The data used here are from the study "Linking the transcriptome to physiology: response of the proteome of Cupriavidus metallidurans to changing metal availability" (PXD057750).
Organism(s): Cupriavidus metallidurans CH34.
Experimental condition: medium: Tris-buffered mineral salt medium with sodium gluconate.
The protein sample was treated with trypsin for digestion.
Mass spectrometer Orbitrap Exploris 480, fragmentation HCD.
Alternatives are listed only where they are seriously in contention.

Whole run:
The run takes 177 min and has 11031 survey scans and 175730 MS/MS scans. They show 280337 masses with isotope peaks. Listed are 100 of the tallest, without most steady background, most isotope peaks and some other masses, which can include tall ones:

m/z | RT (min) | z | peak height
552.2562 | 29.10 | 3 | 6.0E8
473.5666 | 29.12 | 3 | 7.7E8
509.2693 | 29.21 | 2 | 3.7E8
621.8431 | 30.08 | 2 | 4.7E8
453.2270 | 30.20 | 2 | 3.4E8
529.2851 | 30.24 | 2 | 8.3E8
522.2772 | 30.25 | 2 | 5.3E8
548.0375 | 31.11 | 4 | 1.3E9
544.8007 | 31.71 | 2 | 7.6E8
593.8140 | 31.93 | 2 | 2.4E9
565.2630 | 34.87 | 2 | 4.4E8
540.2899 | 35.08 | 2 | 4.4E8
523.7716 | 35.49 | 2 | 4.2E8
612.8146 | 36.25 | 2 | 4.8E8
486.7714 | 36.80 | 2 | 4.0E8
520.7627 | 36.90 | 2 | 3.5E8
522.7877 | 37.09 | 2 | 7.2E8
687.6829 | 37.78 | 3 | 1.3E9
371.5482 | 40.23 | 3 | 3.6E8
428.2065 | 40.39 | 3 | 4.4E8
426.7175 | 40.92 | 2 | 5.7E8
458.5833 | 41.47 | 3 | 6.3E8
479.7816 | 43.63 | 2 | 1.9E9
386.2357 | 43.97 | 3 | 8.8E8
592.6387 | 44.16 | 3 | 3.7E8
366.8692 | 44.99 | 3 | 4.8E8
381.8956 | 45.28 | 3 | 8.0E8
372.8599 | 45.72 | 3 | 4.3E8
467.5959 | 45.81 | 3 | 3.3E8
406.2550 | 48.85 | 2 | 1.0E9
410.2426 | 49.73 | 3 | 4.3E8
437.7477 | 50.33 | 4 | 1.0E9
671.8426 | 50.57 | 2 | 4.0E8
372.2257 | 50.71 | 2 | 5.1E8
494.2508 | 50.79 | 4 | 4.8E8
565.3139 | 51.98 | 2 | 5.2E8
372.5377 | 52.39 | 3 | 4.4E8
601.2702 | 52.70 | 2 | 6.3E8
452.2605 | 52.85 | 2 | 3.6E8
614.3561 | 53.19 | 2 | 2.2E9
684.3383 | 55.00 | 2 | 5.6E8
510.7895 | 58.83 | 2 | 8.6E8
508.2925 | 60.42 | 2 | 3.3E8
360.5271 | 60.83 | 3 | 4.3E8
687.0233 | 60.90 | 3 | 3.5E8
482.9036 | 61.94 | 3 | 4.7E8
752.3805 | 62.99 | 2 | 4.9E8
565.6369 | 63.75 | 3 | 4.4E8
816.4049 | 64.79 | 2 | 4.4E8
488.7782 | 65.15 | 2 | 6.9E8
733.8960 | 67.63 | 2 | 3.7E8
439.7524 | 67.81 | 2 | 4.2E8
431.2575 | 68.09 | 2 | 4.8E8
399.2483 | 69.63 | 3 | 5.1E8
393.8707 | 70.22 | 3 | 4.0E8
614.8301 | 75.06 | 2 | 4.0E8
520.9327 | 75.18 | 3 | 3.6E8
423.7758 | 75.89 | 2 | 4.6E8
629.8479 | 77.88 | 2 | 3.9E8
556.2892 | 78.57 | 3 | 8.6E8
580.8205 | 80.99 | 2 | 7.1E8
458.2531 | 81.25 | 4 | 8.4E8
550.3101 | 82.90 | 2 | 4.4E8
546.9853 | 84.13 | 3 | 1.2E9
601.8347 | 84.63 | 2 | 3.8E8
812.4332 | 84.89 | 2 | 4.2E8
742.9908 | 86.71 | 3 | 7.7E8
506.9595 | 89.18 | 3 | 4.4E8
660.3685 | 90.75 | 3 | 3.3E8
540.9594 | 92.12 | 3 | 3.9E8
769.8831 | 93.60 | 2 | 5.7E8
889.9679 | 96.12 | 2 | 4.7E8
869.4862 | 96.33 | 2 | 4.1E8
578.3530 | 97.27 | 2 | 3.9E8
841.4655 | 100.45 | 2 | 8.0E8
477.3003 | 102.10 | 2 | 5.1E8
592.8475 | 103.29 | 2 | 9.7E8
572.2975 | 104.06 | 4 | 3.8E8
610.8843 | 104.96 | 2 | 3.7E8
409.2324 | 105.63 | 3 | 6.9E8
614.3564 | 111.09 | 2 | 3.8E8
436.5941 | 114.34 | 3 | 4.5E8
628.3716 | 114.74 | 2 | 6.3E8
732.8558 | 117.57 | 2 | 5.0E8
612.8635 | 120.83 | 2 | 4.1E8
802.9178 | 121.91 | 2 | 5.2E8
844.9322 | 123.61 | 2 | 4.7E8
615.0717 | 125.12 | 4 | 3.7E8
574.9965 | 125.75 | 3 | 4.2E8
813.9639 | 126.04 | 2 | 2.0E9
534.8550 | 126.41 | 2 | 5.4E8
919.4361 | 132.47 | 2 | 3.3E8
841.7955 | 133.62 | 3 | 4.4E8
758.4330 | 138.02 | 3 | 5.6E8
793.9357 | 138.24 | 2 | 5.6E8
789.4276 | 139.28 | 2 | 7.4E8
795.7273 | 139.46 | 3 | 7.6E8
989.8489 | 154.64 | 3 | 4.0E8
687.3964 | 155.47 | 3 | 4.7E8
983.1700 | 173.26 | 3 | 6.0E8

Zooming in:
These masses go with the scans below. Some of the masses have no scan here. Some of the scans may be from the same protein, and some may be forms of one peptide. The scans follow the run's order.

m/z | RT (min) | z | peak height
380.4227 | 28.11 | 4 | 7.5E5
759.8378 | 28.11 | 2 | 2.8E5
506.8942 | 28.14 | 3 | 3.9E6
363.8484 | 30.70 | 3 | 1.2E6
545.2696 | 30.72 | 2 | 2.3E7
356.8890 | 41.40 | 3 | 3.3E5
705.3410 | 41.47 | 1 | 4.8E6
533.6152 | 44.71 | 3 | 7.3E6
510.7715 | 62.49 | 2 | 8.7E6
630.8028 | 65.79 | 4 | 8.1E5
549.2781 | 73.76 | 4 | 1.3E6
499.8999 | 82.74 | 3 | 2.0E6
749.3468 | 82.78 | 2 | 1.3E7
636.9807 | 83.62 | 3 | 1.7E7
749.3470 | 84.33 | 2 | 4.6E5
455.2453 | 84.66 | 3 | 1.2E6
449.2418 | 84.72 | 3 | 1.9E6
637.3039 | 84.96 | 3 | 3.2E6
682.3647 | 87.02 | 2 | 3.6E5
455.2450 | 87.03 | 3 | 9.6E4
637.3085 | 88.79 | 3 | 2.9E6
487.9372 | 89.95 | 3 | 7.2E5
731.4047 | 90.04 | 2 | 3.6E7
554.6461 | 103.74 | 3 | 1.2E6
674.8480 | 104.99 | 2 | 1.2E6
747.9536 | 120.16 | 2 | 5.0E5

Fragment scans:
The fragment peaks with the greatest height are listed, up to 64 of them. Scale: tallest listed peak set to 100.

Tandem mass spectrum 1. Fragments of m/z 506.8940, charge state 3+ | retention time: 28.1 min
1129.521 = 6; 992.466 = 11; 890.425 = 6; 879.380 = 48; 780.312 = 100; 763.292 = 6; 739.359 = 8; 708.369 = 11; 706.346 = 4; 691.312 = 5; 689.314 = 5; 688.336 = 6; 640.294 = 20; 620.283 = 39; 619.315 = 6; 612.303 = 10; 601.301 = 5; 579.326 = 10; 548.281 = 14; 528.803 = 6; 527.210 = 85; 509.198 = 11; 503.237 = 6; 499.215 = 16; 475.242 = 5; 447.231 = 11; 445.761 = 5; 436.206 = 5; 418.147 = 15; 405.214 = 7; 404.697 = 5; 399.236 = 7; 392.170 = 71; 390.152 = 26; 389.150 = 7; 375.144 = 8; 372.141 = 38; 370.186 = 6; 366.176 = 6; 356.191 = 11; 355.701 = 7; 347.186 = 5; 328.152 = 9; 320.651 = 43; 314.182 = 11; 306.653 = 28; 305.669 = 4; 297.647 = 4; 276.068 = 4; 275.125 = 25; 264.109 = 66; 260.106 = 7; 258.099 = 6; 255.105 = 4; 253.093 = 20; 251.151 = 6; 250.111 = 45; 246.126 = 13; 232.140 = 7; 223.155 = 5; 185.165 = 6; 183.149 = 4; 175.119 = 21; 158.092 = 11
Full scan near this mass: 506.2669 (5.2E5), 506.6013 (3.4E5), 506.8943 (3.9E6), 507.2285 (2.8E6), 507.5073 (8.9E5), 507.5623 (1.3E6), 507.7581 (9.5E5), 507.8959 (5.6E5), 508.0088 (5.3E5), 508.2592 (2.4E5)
Assignments:
ion	m/z
y1 +R	175.119
y2 +G	232.140
y3 +C(cam)	392.170
y5 +LD	620.283
y6 +C(cam)	780.312
y7 +V	879.380
y8 +L	992.466
y9 +H	1129.521
y11²⁺ +HD	691.312
b2 +HH	275.125
b3 +D	390.152
b4 +H	527.210
b4²⁺	264.109
b5 +L	640.294
b5²⁺	320.651
b6 +V	739.359
b6²⁺	370.186
y1-NH3	158.092
y3-NH3	375.144
y6-NH3	763.292
b3-H2O	372.141
b4-H2O	509.198
b4-H2O²⁺	255.105
a4	499.215
a5	612.303
HL-CO internal	223.155
HL internal	251.151
HD internal	253.093
VC(cam) internal	260.106
DHL internal	366.176
C(cam)LD internal	389.150
HDHL internal	503.237
Candidate sequences:
* HHDHLVC(cam)LDC(cam)GR	99%
Source protein: Ferric uptake regulation protein (fur, O30330)

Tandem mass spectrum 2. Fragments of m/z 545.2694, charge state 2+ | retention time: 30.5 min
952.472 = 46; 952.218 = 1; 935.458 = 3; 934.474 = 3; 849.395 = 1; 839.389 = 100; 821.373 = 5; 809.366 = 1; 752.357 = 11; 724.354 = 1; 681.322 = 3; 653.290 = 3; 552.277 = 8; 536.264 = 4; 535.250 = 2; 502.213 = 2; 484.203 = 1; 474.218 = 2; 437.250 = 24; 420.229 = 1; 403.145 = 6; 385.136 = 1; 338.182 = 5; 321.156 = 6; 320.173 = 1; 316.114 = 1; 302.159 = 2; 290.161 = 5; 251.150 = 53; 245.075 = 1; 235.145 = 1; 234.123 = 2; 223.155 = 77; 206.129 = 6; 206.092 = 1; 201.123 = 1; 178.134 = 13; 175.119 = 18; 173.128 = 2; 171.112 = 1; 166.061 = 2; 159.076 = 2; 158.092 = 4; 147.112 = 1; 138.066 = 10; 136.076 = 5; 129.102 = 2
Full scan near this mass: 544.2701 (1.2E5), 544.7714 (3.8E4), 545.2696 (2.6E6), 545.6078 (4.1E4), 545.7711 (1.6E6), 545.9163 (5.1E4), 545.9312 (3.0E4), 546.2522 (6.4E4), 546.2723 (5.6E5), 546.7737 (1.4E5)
Assignments:
ion	m/z
y1 +R	175.119
y3 +VY	437.250
y4 +D	552.277
y5 +E	681.322
y7 +SA	839.389
y8 +L	952.472
b2 +HL	251.150
b3 +S	338.182
b6 +AED	653.290
b7 +V	752.357
y1-NH3	158.092
y2-NH3	321.156
y4-NH3	535.250
y7-H2O	821.373
b3-H2O	320.173
a2	223.155
precursor-H2O²⁺	536.264
SA internal	159.076
LS-CO internal	173.128
LS internal	201.123
ED internal	245.075
AED internal	316.114
SAED internal	403.145
Imm-Y	136.076
Candidate sequences:
* HLSAEDVYR	99%
Source protein: Ferric uptake regulation protein (fur, O30330)

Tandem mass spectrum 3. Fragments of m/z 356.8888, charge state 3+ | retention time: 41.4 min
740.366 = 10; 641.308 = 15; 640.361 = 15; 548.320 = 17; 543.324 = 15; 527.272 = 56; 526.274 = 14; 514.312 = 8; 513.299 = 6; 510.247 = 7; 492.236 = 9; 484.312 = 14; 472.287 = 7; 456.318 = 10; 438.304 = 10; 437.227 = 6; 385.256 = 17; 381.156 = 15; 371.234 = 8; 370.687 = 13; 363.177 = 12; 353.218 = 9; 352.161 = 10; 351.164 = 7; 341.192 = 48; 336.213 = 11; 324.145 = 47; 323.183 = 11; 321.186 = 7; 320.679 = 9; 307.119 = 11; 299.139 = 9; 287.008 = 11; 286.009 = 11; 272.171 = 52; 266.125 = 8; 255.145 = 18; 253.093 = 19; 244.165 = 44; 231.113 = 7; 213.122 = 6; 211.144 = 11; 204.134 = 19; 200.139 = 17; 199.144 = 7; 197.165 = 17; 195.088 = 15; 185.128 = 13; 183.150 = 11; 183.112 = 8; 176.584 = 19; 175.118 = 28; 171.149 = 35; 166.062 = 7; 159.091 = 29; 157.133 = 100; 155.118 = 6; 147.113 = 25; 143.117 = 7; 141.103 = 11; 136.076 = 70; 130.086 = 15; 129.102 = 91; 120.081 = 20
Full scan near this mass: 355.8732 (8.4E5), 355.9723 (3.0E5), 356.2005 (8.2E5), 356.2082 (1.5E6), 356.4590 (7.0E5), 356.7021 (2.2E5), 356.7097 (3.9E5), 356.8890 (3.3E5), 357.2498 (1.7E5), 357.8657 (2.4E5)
Assignments:
ion	m/z
y1 +R	175.118
y2 +P	272.171
y4 +TV	472.287
y5 +A	543.324
y6²⁺ +K	336.213
y2-NH3	255.145
a2	200.139
Candidate sequences:
* NIGLKATVPR	90%
Source protein: Ferric uptake regulation protein (fur, O30330)

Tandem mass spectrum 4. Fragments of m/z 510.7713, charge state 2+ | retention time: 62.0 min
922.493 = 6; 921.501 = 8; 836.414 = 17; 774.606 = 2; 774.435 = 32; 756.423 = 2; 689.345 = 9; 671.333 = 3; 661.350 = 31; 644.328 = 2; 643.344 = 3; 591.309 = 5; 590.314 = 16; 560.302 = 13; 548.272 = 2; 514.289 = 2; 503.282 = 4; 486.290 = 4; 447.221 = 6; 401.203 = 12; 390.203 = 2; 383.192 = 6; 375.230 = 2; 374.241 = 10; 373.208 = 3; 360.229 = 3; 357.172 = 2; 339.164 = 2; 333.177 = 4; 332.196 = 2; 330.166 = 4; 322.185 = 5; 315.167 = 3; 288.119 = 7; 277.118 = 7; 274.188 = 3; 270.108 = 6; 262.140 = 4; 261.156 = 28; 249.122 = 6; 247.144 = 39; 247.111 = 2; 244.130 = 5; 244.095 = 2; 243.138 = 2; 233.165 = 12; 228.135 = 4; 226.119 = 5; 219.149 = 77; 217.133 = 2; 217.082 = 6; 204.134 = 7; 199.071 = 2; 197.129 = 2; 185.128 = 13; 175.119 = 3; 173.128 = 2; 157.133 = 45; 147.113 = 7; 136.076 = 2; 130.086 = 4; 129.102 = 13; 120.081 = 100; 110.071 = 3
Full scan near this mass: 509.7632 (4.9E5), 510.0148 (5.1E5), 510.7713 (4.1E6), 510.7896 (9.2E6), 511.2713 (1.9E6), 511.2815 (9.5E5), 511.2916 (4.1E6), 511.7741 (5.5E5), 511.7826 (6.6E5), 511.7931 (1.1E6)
Assignments:
ion	m/z
y1 +K	147.113
y2 +G	204.134
y3 +E	333.177
y4 +N	447.221
y5 +L	560.302
y6 +E	689.345
y7 +F	836.414
b2 +AI	185.128
b3 +F	332.196
y1-H2O	129.102
y1-NH3	130.086
y3-H2O	315.167
b6-NH3	671.333
a2	157.133
IFE internal	390.203
Imm-F	120.081
Candidate sequences:
* AIFELNEGK	99%
Source protein: Ferric uptake regulation protein (fur, O30330)
Another precursor seems to contribute: VFLASEINK, charge 2, m/z 510.79; its peaks: b2 247.144, y2 261.156, b3 360.229, y3 374.241, y4 503.282, y5 590.314, y6 661.350, y7 774.435, y8 921.501

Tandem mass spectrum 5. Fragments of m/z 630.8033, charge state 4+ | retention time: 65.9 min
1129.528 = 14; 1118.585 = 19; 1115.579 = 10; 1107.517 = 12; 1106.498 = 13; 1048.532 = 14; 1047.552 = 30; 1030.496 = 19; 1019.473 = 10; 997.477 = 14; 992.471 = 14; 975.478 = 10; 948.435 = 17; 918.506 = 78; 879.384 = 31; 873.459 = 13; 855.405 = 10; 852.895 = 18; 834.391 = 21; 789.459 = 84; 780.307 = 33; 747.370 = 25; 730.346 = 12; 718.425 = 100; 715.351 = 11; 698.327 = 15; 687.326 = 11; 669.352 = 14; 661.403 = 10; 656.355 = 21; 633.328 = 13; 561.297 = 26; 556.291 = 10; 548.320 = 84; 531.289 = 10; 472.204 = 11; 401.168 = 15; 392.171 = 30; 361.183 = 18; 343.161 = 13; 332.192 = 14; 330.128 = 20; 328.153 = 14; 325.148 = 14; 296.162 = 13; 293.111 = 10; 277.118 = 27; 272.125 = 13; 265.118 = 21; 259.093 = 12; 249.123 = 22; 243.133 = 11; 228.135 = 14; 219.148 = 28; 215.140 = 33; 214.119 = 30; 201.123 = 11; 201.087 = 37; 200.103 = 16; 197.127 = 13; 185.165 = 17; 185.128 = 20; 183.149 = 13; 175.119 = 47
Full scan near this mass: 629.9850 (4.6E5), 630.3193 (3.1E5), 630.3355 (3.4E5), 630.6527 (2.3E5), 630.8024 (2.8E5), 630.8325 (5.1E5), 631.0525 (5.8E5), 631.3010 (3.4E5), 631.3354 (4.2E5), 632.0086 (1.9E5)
Relative to scan 1, the neutral mass is about 1001.52 Da heavier. Recurring here: scan 1's y1, y3, y6, y7, y8 and y9.
Assignments:
ion	m/z
y1 +R	175.119
y3 +C(cam)G	392.171
y6 +C(cam)LD	780.307
y7 +V	879.384
y8 +L	992.471
y9 +H	1129.528
y17²⁺	1030.496
y17³⁺	687.326
y18³⁺ +E	730.346
b2 +AI	185.128
b3 +F	332.192
b10-H2O²⁺	561.297
Candidate sequences:
* AIFELNEGKHHDHLVC(cam)LDC(cam)GR	90%
Source protein: Ferric uptake regulation protein (fur, O30330)
Another precursor seems to contribute: AAAEEAGLPLYR, charge 2, m/z 630.83; its peaks: b3 214.119, b4 343.161, b5 472.204, y4 548.320, y5 661.403, y6 718.425, y7 789.459, y8 918.506, y9 1047.552, y10 1118.585

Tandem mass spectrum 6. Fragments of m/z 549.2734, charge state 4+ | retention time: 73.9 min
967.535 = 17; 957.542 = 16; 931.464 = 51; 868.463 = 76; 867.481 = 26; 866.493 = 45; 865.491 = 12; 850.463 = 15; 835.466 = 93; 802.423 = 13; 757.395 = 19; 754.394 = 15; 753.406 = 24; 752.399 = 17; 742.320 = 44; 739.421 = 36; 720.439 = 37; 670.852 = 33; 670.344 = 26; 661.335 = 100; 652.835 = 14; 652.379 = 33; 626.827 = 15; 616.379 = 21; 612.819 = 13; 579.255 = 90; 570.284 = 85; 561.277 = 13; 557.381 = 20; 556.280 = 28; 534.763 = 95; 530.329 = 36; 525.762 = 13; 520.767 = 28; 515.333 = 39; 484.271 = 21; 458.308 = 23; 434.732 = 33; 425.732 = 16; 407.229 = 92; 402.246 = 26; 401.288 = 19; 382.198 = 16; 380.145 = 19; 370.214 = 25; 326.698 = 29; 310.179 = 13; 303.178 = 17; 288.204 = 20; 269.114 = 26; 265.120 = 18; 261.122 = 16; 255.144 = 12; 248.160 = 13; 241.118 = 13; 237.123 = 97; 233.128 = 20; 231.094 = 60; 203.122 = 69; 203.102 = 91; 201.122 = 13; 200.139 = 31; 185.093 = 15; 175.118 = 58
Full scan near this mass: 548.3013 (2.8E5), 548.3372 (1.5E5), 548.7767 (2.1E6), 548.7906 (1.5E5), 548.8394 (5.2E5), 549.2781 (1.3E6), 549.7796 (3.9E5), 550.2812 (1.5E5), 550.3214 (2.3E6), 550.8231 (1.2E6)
Assignments:
ion	m/z
y2 +TK	248.160
y5 +GNC(cam)	579.255
y6 +Y	742.320
b5	561.277
b7 +LQ	802.423
b8 +E	931.464
b9²⁺ +H	534.763
b10²⁺ +A	570.284
b11²⁺ +L	626.827
b12²⁺ +S	670.344
b9-H2O²⁺	525.762
b12-H2O²⁺	661.335
b12²⁺ 13C	670.852
Candidate sequences:
* ERGFALQEHALSLYGNC(cam)TK	99%
Source protein: Ferric uptake regulation protein (fur, O30330)

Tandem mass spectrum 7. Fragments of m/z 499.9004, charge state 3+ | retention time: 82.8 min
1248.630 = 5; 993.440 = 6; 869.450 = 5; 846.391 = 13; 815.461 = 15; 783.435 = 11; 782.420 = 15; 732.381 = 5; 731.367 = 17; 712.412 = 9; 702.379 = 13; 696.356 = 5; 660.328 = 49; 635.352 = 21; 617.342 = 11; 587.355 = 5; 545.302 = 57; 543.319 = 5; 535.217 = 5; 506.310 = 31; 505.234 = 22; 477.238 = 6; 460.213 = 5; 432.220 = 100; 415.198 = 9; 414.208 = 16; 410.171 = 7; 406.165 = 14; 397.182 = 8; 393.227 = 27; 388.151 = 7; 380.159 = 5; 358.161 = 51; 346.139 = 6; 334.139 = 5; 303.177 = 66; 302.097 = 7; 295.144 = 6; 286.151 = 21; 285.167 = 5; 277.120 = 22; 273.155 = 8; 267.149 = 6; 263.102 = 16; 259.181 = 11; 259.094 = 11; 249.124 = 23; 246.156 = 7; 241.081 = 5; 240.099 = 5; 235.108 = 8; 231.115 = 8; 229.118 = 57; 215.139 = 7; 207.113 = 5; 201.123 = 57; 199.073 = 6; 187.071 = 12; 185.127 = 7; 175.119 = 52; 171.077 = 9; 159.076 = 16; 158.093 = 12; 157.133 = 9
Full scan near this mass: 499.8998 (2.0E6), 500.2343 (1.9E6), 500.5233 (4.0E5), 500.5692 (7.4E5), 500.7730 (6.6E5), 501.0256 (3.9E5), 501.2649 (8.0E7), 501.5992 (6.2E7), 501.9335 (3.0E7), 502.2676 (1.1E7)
Assignments:
ion	m/z
y1 +R	175.119
y2 +Q	303.177
y3 +E	432.220
y4 +I	545.302
y4²⁺	273.155
y5 +D	660.328
y6 +A	731.367
y7 +D	846.391
b2 +VE	229.118
b3 +E	358.161
b4 +F	505.234
y1-NH3	158.093
y2-H2O	285.167
y2-NH3	286.151
y3-H2O	414.208
y3-NH3	415.198
a2	201.123
DA-CO internal	159.076
DA internal	187.071
FD-CO internal	235.108
EE-H2O internal	241.081
EF-CO internal	249.124
EE internal	259.094
FD internal	263.102
FF-CO internal	267.149
EF internal	277.120
FF internal	295.144
DAD internal	302.097
FDA internal	334.139
FFD internal	410.171
Candidate sequences:
* VEEFFDADIEQR	99%
Source protein: Ferric uptake regulation protein (fur, O30330)
Another precursor seems to contribute: ESFELFAR, charge 2, m/z 499.75; its peaks: y2 246.156, y3 393.227, y4 506.310, y5 635.352, y6 782.420, y7 869.450

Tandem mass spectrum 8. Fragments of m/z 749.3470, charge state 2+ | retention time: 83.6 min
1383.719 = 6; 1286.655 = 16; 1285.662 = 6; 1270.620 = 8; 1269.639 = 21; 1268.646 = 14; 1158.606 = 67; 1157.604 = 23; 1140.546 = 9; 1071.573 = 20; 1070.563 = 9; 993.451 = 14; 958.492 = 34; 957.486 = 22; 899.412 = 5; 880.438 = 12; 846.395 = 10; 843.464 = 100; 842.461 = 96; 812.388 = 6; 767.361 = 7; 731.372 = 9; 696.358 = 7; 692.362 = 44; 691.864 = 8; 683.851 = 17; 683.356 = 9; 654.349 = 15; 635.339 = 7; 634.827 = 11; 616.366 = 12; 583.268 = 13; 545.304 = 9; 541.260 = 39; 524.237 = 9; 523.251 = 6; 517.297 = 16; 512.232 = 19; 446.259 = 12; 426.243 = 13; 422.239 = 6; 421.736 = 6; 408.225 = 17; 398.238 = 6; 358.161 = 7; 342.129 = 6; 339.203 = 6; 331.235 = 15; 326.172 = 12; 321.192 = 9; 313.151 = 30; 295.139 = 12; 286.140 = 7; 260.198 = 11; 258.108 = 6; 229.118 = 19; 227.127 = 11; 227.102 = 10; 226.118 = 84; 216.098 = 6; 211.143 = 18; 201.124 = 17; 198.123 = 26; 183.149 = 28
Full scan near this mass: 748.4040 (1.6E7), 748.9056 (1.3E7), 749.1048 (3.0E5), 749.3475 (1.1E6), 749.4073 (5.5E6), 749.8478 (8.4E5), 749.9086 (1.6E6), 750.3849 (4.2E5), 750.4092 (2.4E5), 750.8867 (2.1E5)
Same neutral mass as scan 7, at another charge. Shared peaks include scan 7's b2, b3, y4, y6 and y7.
Assignments:
ion	m/z
y4	545.304
y6 +AD	731.372
y7 +D	846.395
y8 +F	993.451
y9 +F	1140.546
b2 +VE	229.118
b3 +E	358.161
a2	201.124
Candidate sequences:
* VEEFFDADIEQR	90%
Source protein: Ferric uptake regulation protein (fur, O30330)
Another precursor seems to contribute: IPQSLDPEVADAIK, charge 2, m/z 748.40; its peaks: b2 211.143, y2 260.198, y3 331.235, b3 339.203, y4 446.259, y5 517.297, y6 616.366, b6 654.349, y8 842.461, b8 880.438, y9 957.486, y11 1157.604, y12 1285.662

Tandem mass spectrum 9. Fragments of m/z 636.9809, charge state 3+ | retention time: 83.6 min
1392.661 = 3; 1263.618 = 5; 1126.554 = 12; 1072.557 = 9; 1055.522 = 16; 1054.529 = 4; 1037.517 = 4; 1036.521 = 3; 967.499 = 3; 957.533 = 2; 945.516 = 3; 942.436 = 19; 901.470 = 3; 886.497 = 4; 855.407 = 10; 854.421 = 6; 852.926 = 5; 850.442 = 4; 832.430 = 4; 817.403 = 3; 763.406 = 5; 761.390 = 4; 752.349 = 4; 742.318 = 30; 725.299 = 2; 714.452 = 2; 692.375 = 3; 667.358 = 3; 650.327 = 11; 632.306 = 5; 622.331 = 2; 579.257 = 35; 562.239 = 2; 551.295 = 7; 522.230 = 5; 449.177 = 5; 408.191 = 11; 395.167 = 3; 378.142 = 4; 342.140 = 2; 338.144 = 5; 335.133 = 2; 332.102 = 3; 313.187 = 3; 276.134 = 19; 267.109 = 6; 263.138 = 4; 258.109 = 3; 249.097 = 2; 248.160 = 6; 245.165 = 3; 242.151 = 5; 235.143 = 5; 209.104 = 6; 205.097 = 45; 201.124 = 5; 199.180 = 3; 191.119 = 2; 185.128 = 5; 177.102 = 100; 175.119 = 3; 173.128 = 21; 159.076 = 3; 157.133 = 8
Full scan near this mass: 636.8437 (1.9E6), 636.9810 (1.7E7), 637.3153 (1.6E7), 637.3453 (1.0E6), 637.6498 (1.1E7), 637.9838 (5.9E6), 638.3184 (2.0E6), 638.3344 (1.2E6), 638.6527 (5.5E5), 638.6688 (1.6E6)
Compared with scan 6, the neutral mass is about 285.14 Da lighter. Recurring here: scan 6's y2, y5 and y6. Moved by the same mass: that scan's b5 to 276.134 (b3 here).
Assignments:
ion	m/z
y2 +TK	248.160
y3 +C(cam)	408.191
y4 +N	522.230
y5 +G	579.257
y6 +Y	742.318
y7 +L	855.407
y8 +S	942.436
y9 +L	1055.522
y10 +A	1126.554
y11 +H	1263.618
y11²⁺	632.306
y12 +E	1392.661
y14²⁺ +LQ	817.403
y15²⁺ +A	852.926
b2 +GF	205.097
b3 +A	276.134
b8	854.421
b9 +L	967.499
b10 +S	1054.529
y6-NH3	725.299
y13-NH3²⁺	752.349
b10-H2O	1036.521
a2	177.102
AL-CO internal	157.133
LS-CO internal	173.128
AL internal	185.128
LS internal	201.124
HA internal	209.104
LQ internal	242.151
EH-H2O internal	249.097
QE internal	258.109
EH internal	267.109
ALQ internal	313.187
GNC(cam) internal	332.102
YGN internal	335.133
EHA internal	338.144
QEH internal	395.167
b10-H2O 13C	1037.517
Candidate sequences:
* GFALQEHALSLYGNC(cam)TK	99%
Source protein: Ferric uptake regulation protein (fur, O30330)

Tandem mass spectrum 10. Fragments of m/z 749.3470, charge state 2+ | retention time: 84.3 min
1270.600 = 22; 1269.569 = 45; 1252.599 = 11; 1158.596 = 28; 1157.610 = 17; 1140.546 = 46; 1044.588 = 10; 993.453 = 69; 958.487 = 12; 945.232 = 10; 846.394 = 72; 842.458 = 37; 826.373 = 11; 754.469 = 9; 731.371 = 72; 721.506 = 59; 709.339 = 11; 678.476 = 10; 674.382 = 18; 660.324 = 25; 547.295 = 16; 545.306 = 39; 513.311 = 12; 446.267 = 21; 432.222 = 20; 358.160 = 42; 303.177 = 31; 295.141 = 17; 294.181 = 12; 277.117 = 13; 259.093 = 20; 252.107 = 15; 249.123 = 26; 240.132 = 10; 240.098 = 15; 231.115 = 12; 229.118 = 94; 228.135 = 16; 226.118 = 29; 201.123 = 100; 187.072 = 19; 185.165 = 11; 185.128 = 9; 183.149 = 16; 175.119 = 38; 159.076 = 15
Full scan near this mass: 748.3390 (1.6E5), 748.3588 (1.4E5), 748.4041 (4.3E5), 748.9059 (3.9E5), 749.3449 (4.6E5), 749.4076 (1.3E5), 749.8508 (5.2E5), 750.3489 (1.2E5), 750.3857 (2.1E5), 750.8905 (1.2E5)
The same precursor as scan 8. Recurring here: that scan's b2, b3, y4, y6, y7, y8 and y9.
Assignments:
ion	m/z
y1 +R	175.119
y2 +Q	303.177
y3 +E	432.222
y4 +I	545.306
y5 +D	660.324
y6 +A	731.371
y7 +D	846.394
y8 +F	993.453
y9 +F	1140.546
y10 +E	1269.569
b2 +VE	229.118
b3 +E	358.160
a2	201.123
DA-CO internal	159.076
DA internal	187.072
EF-CO internal	249.123
EE internal	259.093
EF internal	277.117
FF internal	295.141
Candidate sequences:
* VEEFFDADIEQR	99%
Source protein: Ferric uptake regulation protein (fur, O30330)

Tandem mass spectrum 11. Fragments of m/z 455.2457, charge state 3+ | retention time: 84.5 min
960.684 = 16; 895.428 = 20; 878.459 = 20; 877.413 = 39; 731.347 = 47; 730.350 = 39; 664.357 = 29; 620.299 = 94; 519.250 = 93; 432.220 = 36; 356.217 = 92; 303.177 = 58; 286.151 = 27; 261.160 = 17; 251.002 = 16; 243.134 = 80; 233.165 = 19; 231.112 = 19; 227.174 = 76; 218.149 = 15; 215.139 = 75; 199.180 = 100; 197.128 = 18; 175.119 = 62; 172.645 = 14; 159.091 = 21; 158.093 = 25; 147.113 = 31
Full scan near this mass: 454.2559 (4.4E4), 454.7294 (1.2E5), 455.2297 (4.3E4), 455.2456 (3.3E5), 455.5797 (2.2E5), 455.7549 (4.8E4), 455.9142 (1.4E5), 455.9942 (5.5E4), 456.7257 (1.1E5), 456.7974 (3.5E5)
Assignments:
ion	m/z
y1 +R	175.119
y2 +Q	303.177
y3 +E	432.220
y4 +S	519.250
y5 +T	620.299
y7 +FQ	895.428
b2 +IL	227.174
b3 +E	356.217
y1-NH3	158.093
y2-NH3	286.151
y6-H2O	730.350
y7-H2O	877.413
a2	199.180
LE-CO internal	215.139
IF-CO internal	233.165
LE internal	243.134
IF internal	261.160
Candidate sequences:
* ILEIFQTSEQR	99%
Source protein: Ferric uptake regulation protein (fur, O30330)

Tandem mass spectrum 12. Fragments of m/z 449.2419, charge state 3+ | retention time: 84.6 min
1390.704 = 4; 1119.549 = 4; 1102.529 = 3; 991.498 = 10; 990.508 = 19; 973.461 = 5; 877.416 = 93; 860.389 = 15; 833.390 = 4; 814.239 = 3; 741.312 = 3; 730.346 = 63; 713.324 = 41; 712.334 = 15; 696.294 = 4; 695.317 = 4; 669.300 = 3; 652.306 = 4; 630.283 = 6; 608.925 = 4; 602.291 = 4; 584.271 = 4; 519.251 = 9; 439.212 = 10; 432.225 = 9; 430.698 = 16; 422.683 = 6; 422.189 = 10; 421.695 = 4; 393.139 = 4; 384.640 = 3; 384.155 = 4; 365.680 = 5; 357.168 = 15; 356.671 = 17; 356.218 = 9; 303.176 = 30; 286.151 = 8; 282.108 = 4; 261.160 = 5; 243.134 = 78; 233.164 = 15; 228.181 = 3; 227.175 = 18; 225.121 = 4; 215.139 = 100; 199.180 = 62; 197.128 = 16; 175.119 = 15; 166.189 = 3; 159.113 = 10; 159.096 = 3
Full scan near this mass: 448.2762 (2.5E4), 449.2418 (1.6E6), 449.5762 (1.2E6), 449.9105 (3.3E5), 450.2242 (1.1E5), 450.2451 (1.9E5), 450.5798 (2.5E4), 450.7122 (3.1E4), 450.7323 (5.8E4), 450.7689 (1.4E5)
Relative to scan 11, this peptide measures about 18.01 Da lighter. The peaks in common include that scan's b2, b3, y1, y2, y3 and y4. Shifted by that mass: that scan's y5 to 602.291, y7 to 877.416.
Assignments:
ion	m/z
y1 +R	175.119
y2 +Q	303.176
y3 +E	432.225
y4 +S	519.251
y5 +T(-h2o)	602.291
y6 +Q	730.346
y6²⁺	365.680
y7 +F	877.416
y7²⁺	439.212
y8 +I	990.508
y9 +E	1119.549
b2 +IL	227.175
b3 +E	356.218
y2-NH3	286.151
y5-H2O	584.271
y6-H2O	712.334
y6-NH3	713.324
y6-H2O²⁺	356.671
y6-NH3²⁺	357.168
y7-NH3	860.389
y7-NH3²⁺	430.698
y8-NH3	973.461
y9-NH3	1102.529
a2	199.180
LE-CO internal	215.139
LE-H2O internal	225.121
IF-CO internal	233.164
LE internal	243.134
IF internal	261.160
Candidate sequences:
* ILEIFQT(-h2o)SEQR	90%
Source protein: Ferric uptake regulation protein (fur, O30330)

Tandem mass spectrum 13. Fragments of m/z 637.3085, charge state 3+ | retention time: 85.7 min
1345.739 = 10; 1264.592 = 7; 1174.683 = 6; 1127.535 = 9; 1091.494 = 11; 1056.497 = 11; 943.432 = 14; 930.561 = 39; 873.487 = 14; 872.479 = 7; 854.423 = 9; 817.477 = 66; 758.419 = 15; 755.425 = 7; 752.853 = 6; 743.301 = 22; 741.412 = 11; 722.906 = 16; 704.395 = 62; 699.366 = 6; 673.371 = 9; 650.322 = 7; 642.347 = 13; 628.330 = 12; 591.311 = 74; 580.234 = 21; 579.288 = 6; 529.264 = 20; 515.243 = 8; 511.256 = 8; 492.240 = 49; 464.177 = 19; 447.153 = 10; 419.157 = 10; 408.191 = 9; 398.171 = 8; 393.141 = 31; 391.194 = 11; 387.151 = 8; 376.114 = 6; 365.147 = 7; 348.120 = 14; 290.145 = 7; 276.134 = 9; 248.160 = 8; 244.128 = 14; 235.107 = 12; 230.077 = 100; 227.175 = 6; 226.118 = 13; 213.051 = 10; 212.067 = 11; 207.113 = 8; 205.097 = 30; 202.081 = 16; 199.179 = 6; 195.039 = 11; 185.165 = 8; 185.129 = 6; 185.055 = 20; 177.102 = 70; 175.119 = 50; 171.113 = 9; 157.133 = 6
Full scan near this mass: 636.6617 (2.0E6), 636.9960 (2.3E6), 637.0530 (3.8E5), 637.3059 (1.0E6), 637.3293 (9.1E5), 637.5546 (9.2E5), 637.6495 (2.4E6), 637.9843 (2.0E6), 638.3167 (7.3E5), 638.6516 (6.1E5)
Against scan 9, the neutral mass is about 0.98 Da heavier. The peaks in common include that scan's b2, b3, b8, y2 and y3. Moved by the same mass: scan 9's y5 to 580.234, y6 to 743.301, y8 to 943.432, y9 to 1056.497, y10 to 1127.535.
Assignments:
ion	m/z
y2 +TK	248.160
y3 +C(cam)	408.191
y5 +GN(deam)	580.234
y6 +Y	743.301
y8 +SL	943.432
y9 +L	1056.497
y10 +A	1127.535
y11 +H	1264.592
b2 +GF	205.097
b3 +A	276.134
b8	854.423
y13-NH3²⁺	752.853
a2	177.102
Candidate sequences:
* GFALQEHALSLYGN(deam)C(cam)TK	98%
Source protein: Ferric uptake regulation protein (fur, O30330)

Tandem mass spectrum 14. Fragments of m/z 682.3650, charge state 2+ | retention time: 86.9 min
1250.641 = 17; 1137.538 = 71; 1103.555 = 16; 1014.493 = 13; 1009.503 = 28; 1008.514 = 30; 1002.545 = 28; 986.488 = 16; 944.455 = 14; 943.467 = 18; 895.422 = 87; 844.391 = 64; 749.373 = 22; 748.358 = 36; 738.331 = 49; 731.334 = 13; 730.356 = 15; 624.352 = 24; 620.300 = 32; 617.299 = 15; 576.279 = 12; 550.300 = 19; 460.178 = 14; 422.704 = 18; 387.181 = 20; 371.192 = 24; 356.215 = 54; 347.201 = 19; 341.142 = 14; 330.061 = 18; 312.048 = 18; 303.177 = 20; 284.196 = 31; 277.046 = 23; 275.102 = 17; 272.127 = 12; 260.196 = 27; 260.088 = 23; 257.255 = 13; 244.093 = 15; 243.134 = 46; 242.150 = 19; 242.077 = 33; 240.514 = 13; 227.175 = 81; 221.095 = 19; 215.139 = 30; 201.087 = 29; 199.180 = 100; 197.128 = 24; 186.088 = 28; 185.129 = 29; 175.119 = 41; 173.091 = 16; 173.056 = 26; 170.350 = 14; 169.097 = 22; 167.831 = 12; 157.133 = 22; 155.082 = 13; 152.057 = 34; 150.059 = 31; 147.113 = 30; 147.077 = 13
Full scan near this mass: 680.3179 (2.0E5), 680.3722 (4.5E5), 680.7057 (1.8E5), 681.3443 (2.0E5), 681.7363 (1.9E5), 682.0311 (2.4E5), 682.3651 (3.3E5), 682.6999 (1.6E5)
Same neutral mass as scan 11, in a different charge state, but 2 min later. The peaks in common include scan 11's b2, b3, y1, y2, y5 and y7.
Assignments:
ion	m/z
y1 +R	175.119
y2 +Q	303.177
y5 +TSE	620.300
y6 +Q	748.358
y7 +F	895.422
y8 +I	1008.514
y9 +E	1137.538
y10 +L	1250.641
b2 +IL	227.175
b3 +E	356.215
y6-H2O	730.356
y6-NH3	731.334
y10-NH3²⁺	617.299
a2	199.180
Candidate sequences:
* ILEIFQTSEQR	99%
Source protein: Ferric uptake regulation protein (fur, O30330)

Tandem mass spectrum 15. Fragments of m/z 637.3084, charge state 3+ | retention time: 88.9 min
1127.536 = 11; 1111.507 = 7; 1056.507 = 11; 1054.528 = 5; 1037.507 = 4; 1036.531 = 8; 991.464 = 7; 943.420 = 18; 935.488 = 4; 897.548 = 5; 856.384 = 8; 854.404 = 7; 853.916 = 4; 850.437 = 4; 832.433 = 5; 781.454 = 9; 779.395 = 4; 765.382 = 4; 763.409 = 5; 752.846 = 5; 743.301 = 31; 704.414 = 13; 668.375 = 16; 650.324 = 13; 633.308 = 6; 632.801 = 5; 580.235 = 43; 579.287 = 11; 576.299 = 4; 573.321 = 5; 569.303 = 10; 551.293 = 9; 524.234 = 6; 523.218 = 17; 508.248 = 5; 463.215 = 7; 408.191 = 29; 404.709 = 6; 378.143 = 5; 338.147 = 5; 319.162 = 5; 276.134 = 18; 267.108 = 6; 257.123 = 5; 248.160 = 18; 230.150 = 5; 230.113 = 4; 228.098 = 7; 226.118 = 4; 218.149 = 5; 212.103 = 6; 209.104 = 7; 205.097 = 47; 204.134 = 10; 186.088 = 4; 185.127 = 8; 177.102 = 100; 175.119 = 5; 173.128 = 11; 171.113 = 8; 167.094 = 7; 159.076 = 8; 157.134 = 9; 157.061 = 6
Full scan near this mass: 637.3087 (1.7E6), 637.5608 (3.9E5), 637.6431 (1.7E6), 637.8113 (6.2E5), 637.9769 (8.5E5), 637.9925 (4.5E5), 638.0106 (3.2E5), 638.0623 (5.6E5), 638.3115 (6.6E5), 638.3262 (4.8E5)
Same precursor as scan 13, but 3 min later. Recurring here: that scan's b8, y2, y3, y5, y6, y8, y9 and y10.
Assignments:
ion	m/z
y2 +TK	248.160
y3 +C(cam)	408.191
y4 +N(deam)	523.218
y5 +G	580.235
y6 +Y	743.301
y7 +L	856.384
y8 +S	943.420
y9 +L	1056.507
y10 +A	1127.536
y11²⁺ +H	632.801
b2 +GF	205.097
b3 +A	276.134
b8	854.404
b10 +LS	1054.528
y2-H2O	230.150
y13-NH3²⁺	752.846
b10-H2O	1036.531
b10-NH3	1037.507
a2	177.102
AL-CO internal	157.134
AL internal	185.127
HA internal	209.104
EH internal	267.108
EHA internal	338.147
LQEH internal	508.248
y11²⁺ 13C	633.308
Candidate sequences:
* GFALQEHALSLYGN(deam)C(cam)TK	99%
Source protein: Ferric uptake regulation protein (fur, O30330)

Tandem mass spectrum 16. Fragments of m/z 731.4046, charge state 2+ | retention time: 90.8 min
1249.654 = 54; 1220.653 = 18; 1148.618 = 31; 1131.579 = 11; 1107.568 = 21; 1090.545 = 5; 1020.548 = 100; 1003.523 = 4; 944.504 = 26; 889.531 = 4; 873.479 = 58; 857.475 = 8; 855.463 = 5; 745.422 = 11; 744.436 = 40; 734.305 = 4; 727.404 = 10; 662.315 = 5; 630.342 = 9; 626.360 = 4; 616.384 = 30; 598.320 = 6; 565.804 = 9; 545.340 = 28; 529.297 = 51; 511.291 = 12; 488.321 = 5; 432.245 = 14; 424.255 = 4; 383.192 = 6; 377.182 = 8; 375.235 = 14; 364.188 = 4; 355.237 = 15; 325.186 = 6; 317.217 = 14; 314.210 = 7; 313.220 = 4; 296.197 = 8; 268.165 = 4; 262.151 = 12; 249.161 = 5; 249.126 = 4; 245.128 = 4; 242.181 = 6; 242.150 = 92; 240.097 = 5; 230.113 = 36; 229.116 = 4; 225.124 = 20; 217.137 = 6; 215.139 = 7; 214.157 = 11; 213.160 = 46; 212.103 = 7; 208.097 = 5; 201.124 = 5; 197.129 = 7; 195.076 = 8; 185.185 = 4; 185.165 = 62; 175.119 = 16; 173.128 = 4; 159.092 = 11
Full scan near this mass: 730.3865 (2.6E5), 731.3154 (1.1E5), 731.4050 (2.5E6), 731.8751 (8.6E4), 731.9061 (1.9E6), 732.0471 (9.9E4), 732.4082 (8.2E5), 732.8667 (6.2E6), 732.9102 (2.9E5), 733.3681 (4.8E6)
Assignments:
ion	m/z
y1 +R	175.119
y2 +S	262.151
y3 +L	375.235
y4 +L	488.321
y5 +G	545.340
y6 +A	616.384
y7 +Q	744.436
y8 +E	873.479
y9 +F	1020.548
y11 +TQ	1249.654
b2 +VL	213.160
b3 +T	314.210
y2-NH3	245.128
y7-NH3	727.404
y8-H2O	855.463
y9-NH3	1003.523
y10-NH3	1131.579
y10-H2O²⁺	565.804
b3-H2O	296.197
b4-H2O	424.255
a2	185.165
LS-CO internal	173.128
LT-H2O internal	197.129
LS internal	201.124
TQ-H2O internal	212.103
LT internal	215.139
TQ internal	230.113
AGL internal	242.150
TQF internal	377.182
Candidate sequences:
* VLTQFEQAGLLSR	99%
Source protein: Ferric uptake regulation protein (fur, O30330)

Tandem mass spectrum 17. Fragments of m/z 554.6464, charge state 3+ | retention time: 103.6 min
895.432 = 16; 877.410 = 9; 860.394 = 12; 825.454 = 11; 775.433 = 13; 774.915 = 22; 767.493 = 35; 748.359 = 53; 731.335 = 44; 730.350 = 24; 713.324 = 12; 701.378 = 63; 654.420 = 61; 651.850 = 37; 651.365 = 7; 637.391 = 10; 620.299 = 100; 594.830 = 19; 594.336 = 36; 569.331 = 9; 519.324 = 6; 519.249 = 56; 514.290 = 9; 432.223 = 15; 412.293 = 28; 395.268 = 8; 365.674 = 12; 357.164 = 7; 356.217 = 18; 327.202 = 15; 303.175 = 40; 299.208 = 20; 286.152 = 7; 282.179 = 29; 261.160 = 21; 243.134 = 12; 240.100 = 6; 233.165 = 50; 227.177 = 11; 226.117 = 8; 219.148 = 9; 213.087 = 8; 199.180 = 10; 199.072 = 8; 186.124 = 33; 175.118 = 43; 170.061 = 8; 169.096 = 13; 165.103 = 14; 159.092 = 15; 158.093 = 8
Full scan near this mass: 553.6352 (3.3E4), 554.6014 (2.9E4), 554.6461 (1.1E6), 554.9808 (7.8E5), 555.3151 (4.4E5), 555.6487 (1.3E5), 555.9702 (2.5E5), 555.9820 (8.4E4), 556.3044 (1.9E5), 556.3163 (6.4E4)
Relative to scan 14, the neutral mass is about 298.20 Da heavier. The peaks in common include that scan's y1, y2, y5, y6 and y7. Shifted by that mass: that scan's b3 to 654.420 (b5 here).
Assignments:
ion	m/z
y1 +R	175.118
y2 +Q	303.175
y3 +E	432.223
y4 +S	519.249
y5 +T	620.299
y6 +Q	748.359
y7 +F	895.432
y12²⁺	774.915
b2 +LK(cam)	299.208
b3 +I	412.293
b5 +LE	654.420
b6 +I	767.493
y1-NH3	158.093
y2-NH3	286.152
y6-H2O	730.350
y6-NH3	731.335
y6-H2O²⁺	365.674
y7-H2O	877.410
b2-NH3	282.179
b3-NH3	395.268
b5-NH3	637.391
IL-CO internal	199.180
IL internal	227.177
IF-CO internal	233.165
LE internal	243.134
IF internal	261.160
ILE internal	356.217
Candidate sequences:
* LK(cam)ILEIFQTSEQR	55%
* (cam)-LKILEIFQTSEQR	30%
Source protein: Ferric uptake regulation protein (fur, O30330)

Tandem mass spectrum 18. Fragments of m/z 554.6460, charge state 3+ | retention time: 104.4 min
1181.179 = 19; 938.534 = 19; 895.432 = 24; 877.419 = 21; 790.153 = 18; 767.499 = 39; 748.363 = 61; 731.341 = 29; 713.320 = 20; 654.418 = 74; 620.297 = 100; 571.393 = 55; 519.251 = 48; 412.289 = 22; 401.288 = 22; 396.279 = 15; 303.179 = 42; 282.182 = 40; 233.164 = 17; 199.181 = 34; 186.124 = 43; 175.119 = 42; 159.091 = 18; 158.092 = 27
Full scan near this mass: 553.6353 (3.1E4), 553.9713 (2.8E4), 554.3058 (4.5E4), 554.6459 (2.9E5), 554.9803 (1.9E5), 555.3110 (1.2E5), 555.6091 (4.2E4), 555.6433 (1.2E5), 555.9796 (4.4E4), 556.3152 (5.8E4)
Assignments:
ion	m/z
y1 +R	175.119
y2 +Q	303.179
y4 +SE	519.251
y5 +T	620.297
y6 +Q	748.363
y7 +F	895.432
b3 +(cam)-LKI	412.289
b5 +LE	654.418
b6 +I	767.499
y1-NH3	158.092
y6-NH3	731.341
y7-H2O	877.419
b2-NH3	282.182
Candidate sequences:
* (cam)-LKILEIFQTSEQR	50%
* LK(cam)ILEIFQTSEQR	25%
Source protein: Ferric uptake regulation protein (fur, O30330), if the peptide is right

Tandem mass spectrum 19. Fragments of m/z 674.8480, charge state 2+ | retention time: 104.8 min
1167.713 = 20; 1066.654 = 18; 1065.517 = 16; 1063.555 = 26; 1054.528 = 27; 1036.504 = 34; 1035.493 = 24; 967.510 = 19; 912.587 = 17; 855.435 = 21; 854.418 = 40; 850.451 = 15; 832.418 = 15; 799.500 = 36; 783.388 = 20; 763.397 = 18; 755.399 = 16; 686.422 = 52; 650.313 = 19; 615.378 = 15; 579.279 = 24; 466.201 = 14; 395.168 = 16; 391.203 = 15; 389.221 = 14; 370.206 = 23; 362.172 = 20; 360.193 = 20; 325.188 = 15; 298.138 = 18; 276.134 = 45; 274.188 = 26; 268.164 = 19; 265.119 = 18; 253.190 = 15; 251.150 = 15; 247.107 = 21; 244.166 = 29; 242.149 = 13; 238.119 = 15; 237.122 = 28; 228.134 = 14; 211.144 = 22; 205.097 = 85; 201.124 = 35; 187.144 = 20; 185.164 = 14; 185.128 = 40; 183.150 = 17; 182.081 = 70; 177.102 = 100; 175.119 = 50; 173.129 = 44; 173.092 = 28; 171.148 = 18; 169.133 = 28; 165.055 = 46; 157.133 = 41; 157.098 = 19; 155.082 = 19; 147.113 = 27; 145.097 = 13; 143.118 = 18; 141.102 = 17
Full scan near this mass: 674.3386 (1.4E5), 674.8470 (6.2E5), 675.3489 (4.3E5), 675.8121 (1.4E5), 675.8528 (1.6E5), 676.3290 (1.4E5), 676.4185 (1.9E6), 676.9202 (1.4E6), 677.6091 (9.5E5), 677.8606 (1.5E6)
Compared with scan 9, the neutral mass is about 560.24 Da lighter. Shared peaks include that scan's b2, b3, b8, b9 and b10. Shifted by that mass: scan 9's y6 to 182.081 (y1 here), y12 to 832.418 (y7 here).
Assignments:
ion	m/z
y1 +Y	182.081
y7	832.418
b2 +GF	205.097
b3 +A	276.134
b4 +L	389.221
b7 +QEH	783.388
b8 +A	854.418
b9 +L	967.510
b10 +S	1054.528
a2	177.102
QEH internal	395.168
QEHA internal	466.201
Candidate sequences:
* GFALQEHALSLY	99%
Source protein: Ferric uptake regulation protein (fur, O30330)

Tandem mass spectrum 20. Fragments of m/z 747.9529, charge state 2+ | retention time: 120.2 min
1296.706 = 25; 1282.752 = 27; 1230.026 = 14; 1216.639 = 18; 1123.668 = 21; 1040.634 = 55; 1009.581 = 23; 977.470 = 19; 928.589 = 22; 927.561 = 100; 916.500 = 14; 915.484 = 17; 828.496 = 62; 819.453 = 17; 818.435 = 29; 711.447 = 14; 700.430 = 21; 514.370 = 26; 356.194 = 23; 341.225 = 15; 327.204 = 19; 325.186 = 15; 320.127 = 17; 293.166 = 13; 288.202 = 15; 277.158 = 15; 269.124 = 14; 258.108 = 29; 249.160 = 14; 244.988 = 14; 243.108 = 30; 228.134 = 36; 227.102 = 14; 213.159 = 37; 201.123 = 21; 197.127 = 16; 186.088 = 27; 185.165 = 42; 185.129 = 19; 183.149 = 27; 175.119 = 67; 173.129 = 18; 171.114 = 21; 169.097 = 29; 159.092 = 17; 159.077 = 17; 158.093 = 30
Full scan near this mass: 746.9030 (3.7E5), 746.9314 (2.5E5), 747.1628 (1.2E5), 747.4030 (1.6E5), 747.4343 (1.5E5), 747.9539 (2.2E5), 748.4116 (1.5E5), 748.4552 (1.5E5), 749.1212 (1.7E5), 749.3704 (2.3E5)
Assignments:
ion	m/z
y1 +R	175.119
y2 +L	288.202
y4 +IL	514.370
y6 +AD	700.430
y7 +Q	828.496
y8 +V	927.561
y9 +L	1040.634
y11 +NQ	1282.752
b2 +VL	213.159
b3 +N	327.204
y1-NH3	158.093
a2	185.165
LN internal	228.134
NQ internal	243.108
LNQ internal	356.194
Candidate sequences:
* VLNQLVQADILLR	99%
Source protein: a variant or close relative of Ferric uptake regulation protein (fur, O30330)

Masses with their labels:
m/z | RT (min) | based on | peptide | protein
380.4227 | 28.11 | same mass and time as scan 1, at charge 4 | HHDHLVC(cam)LDC(cam)GR | fur
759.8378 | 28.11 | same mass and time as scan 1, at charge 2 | HHDHLVC(cam)LDC(cam)GR | fur
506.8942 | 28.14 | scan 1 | HHDHLVC(cam)LDC(cam)GR | fur
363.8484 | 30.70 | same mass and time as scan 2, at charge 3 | HLSAEDVYR | fur
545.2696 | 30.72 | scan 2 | HLSAEDVYR | fur
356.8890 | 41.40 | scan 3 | NIGLKATVPR | fur
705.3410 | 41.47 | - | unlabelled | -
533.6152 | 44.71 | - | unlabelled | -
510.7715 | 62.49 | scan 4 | AIFELNEGK | fur
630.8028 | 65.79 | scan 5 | AIFELNEGKHHDHLVC(cam)LDC(cam)GR | fur
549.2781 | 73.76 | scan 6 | ERGFALQEHALSLYGNC(cam)TK | fur
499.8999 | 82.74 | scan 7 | VEEFFDADIEQR | fur
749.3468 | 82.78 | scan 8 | VEEFFDADIEQR | fur
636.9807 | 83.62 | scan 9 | GFALQEHALSLYGNC(cam)TK | fur
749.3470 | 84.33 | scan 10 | VEEFFDADIEQR | fur
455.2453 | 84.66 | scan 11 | ILEIFQTSEQR | fur
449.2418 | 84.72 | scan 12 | ILEIFQT(-h2o)SEQR | fur
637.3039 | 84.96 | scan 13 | GFALQEHALSLYGN(deam)C(cam)TK | fur
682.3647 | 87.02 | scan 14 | ILEIFQTSEQR | fur
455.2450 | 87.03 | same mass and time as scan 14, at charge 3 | ILEIFQTSEQR | fur
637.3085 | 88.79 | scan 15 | GFALQEHALSLYGN(deam)C(cam)TK | fur
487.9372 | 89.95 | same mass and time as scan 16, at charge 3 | VLTQFEQAGLLSR | fur
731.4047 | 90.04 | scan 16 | VLTQFEQAGLLSR | fur
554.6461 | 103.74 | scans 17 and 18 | LK(cam)ILEIFQTSEQR (site uncertain) | fur
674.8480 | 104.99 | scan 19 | GFALQEHALSLY | fur
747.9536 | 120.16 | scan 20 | VLNQLVQADILLR | a variant or close relative of fur

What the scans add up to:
- Scans 1, 2, 3, 4, 5, 6, 7, 8, 9, 10, 11, 12, 13, 14, 15, 16, 17, 19 and 20: 13 peptides of Ferric uptake regulation protein (fur, O30330) or of its close relatives. Scan 18 may belong here too.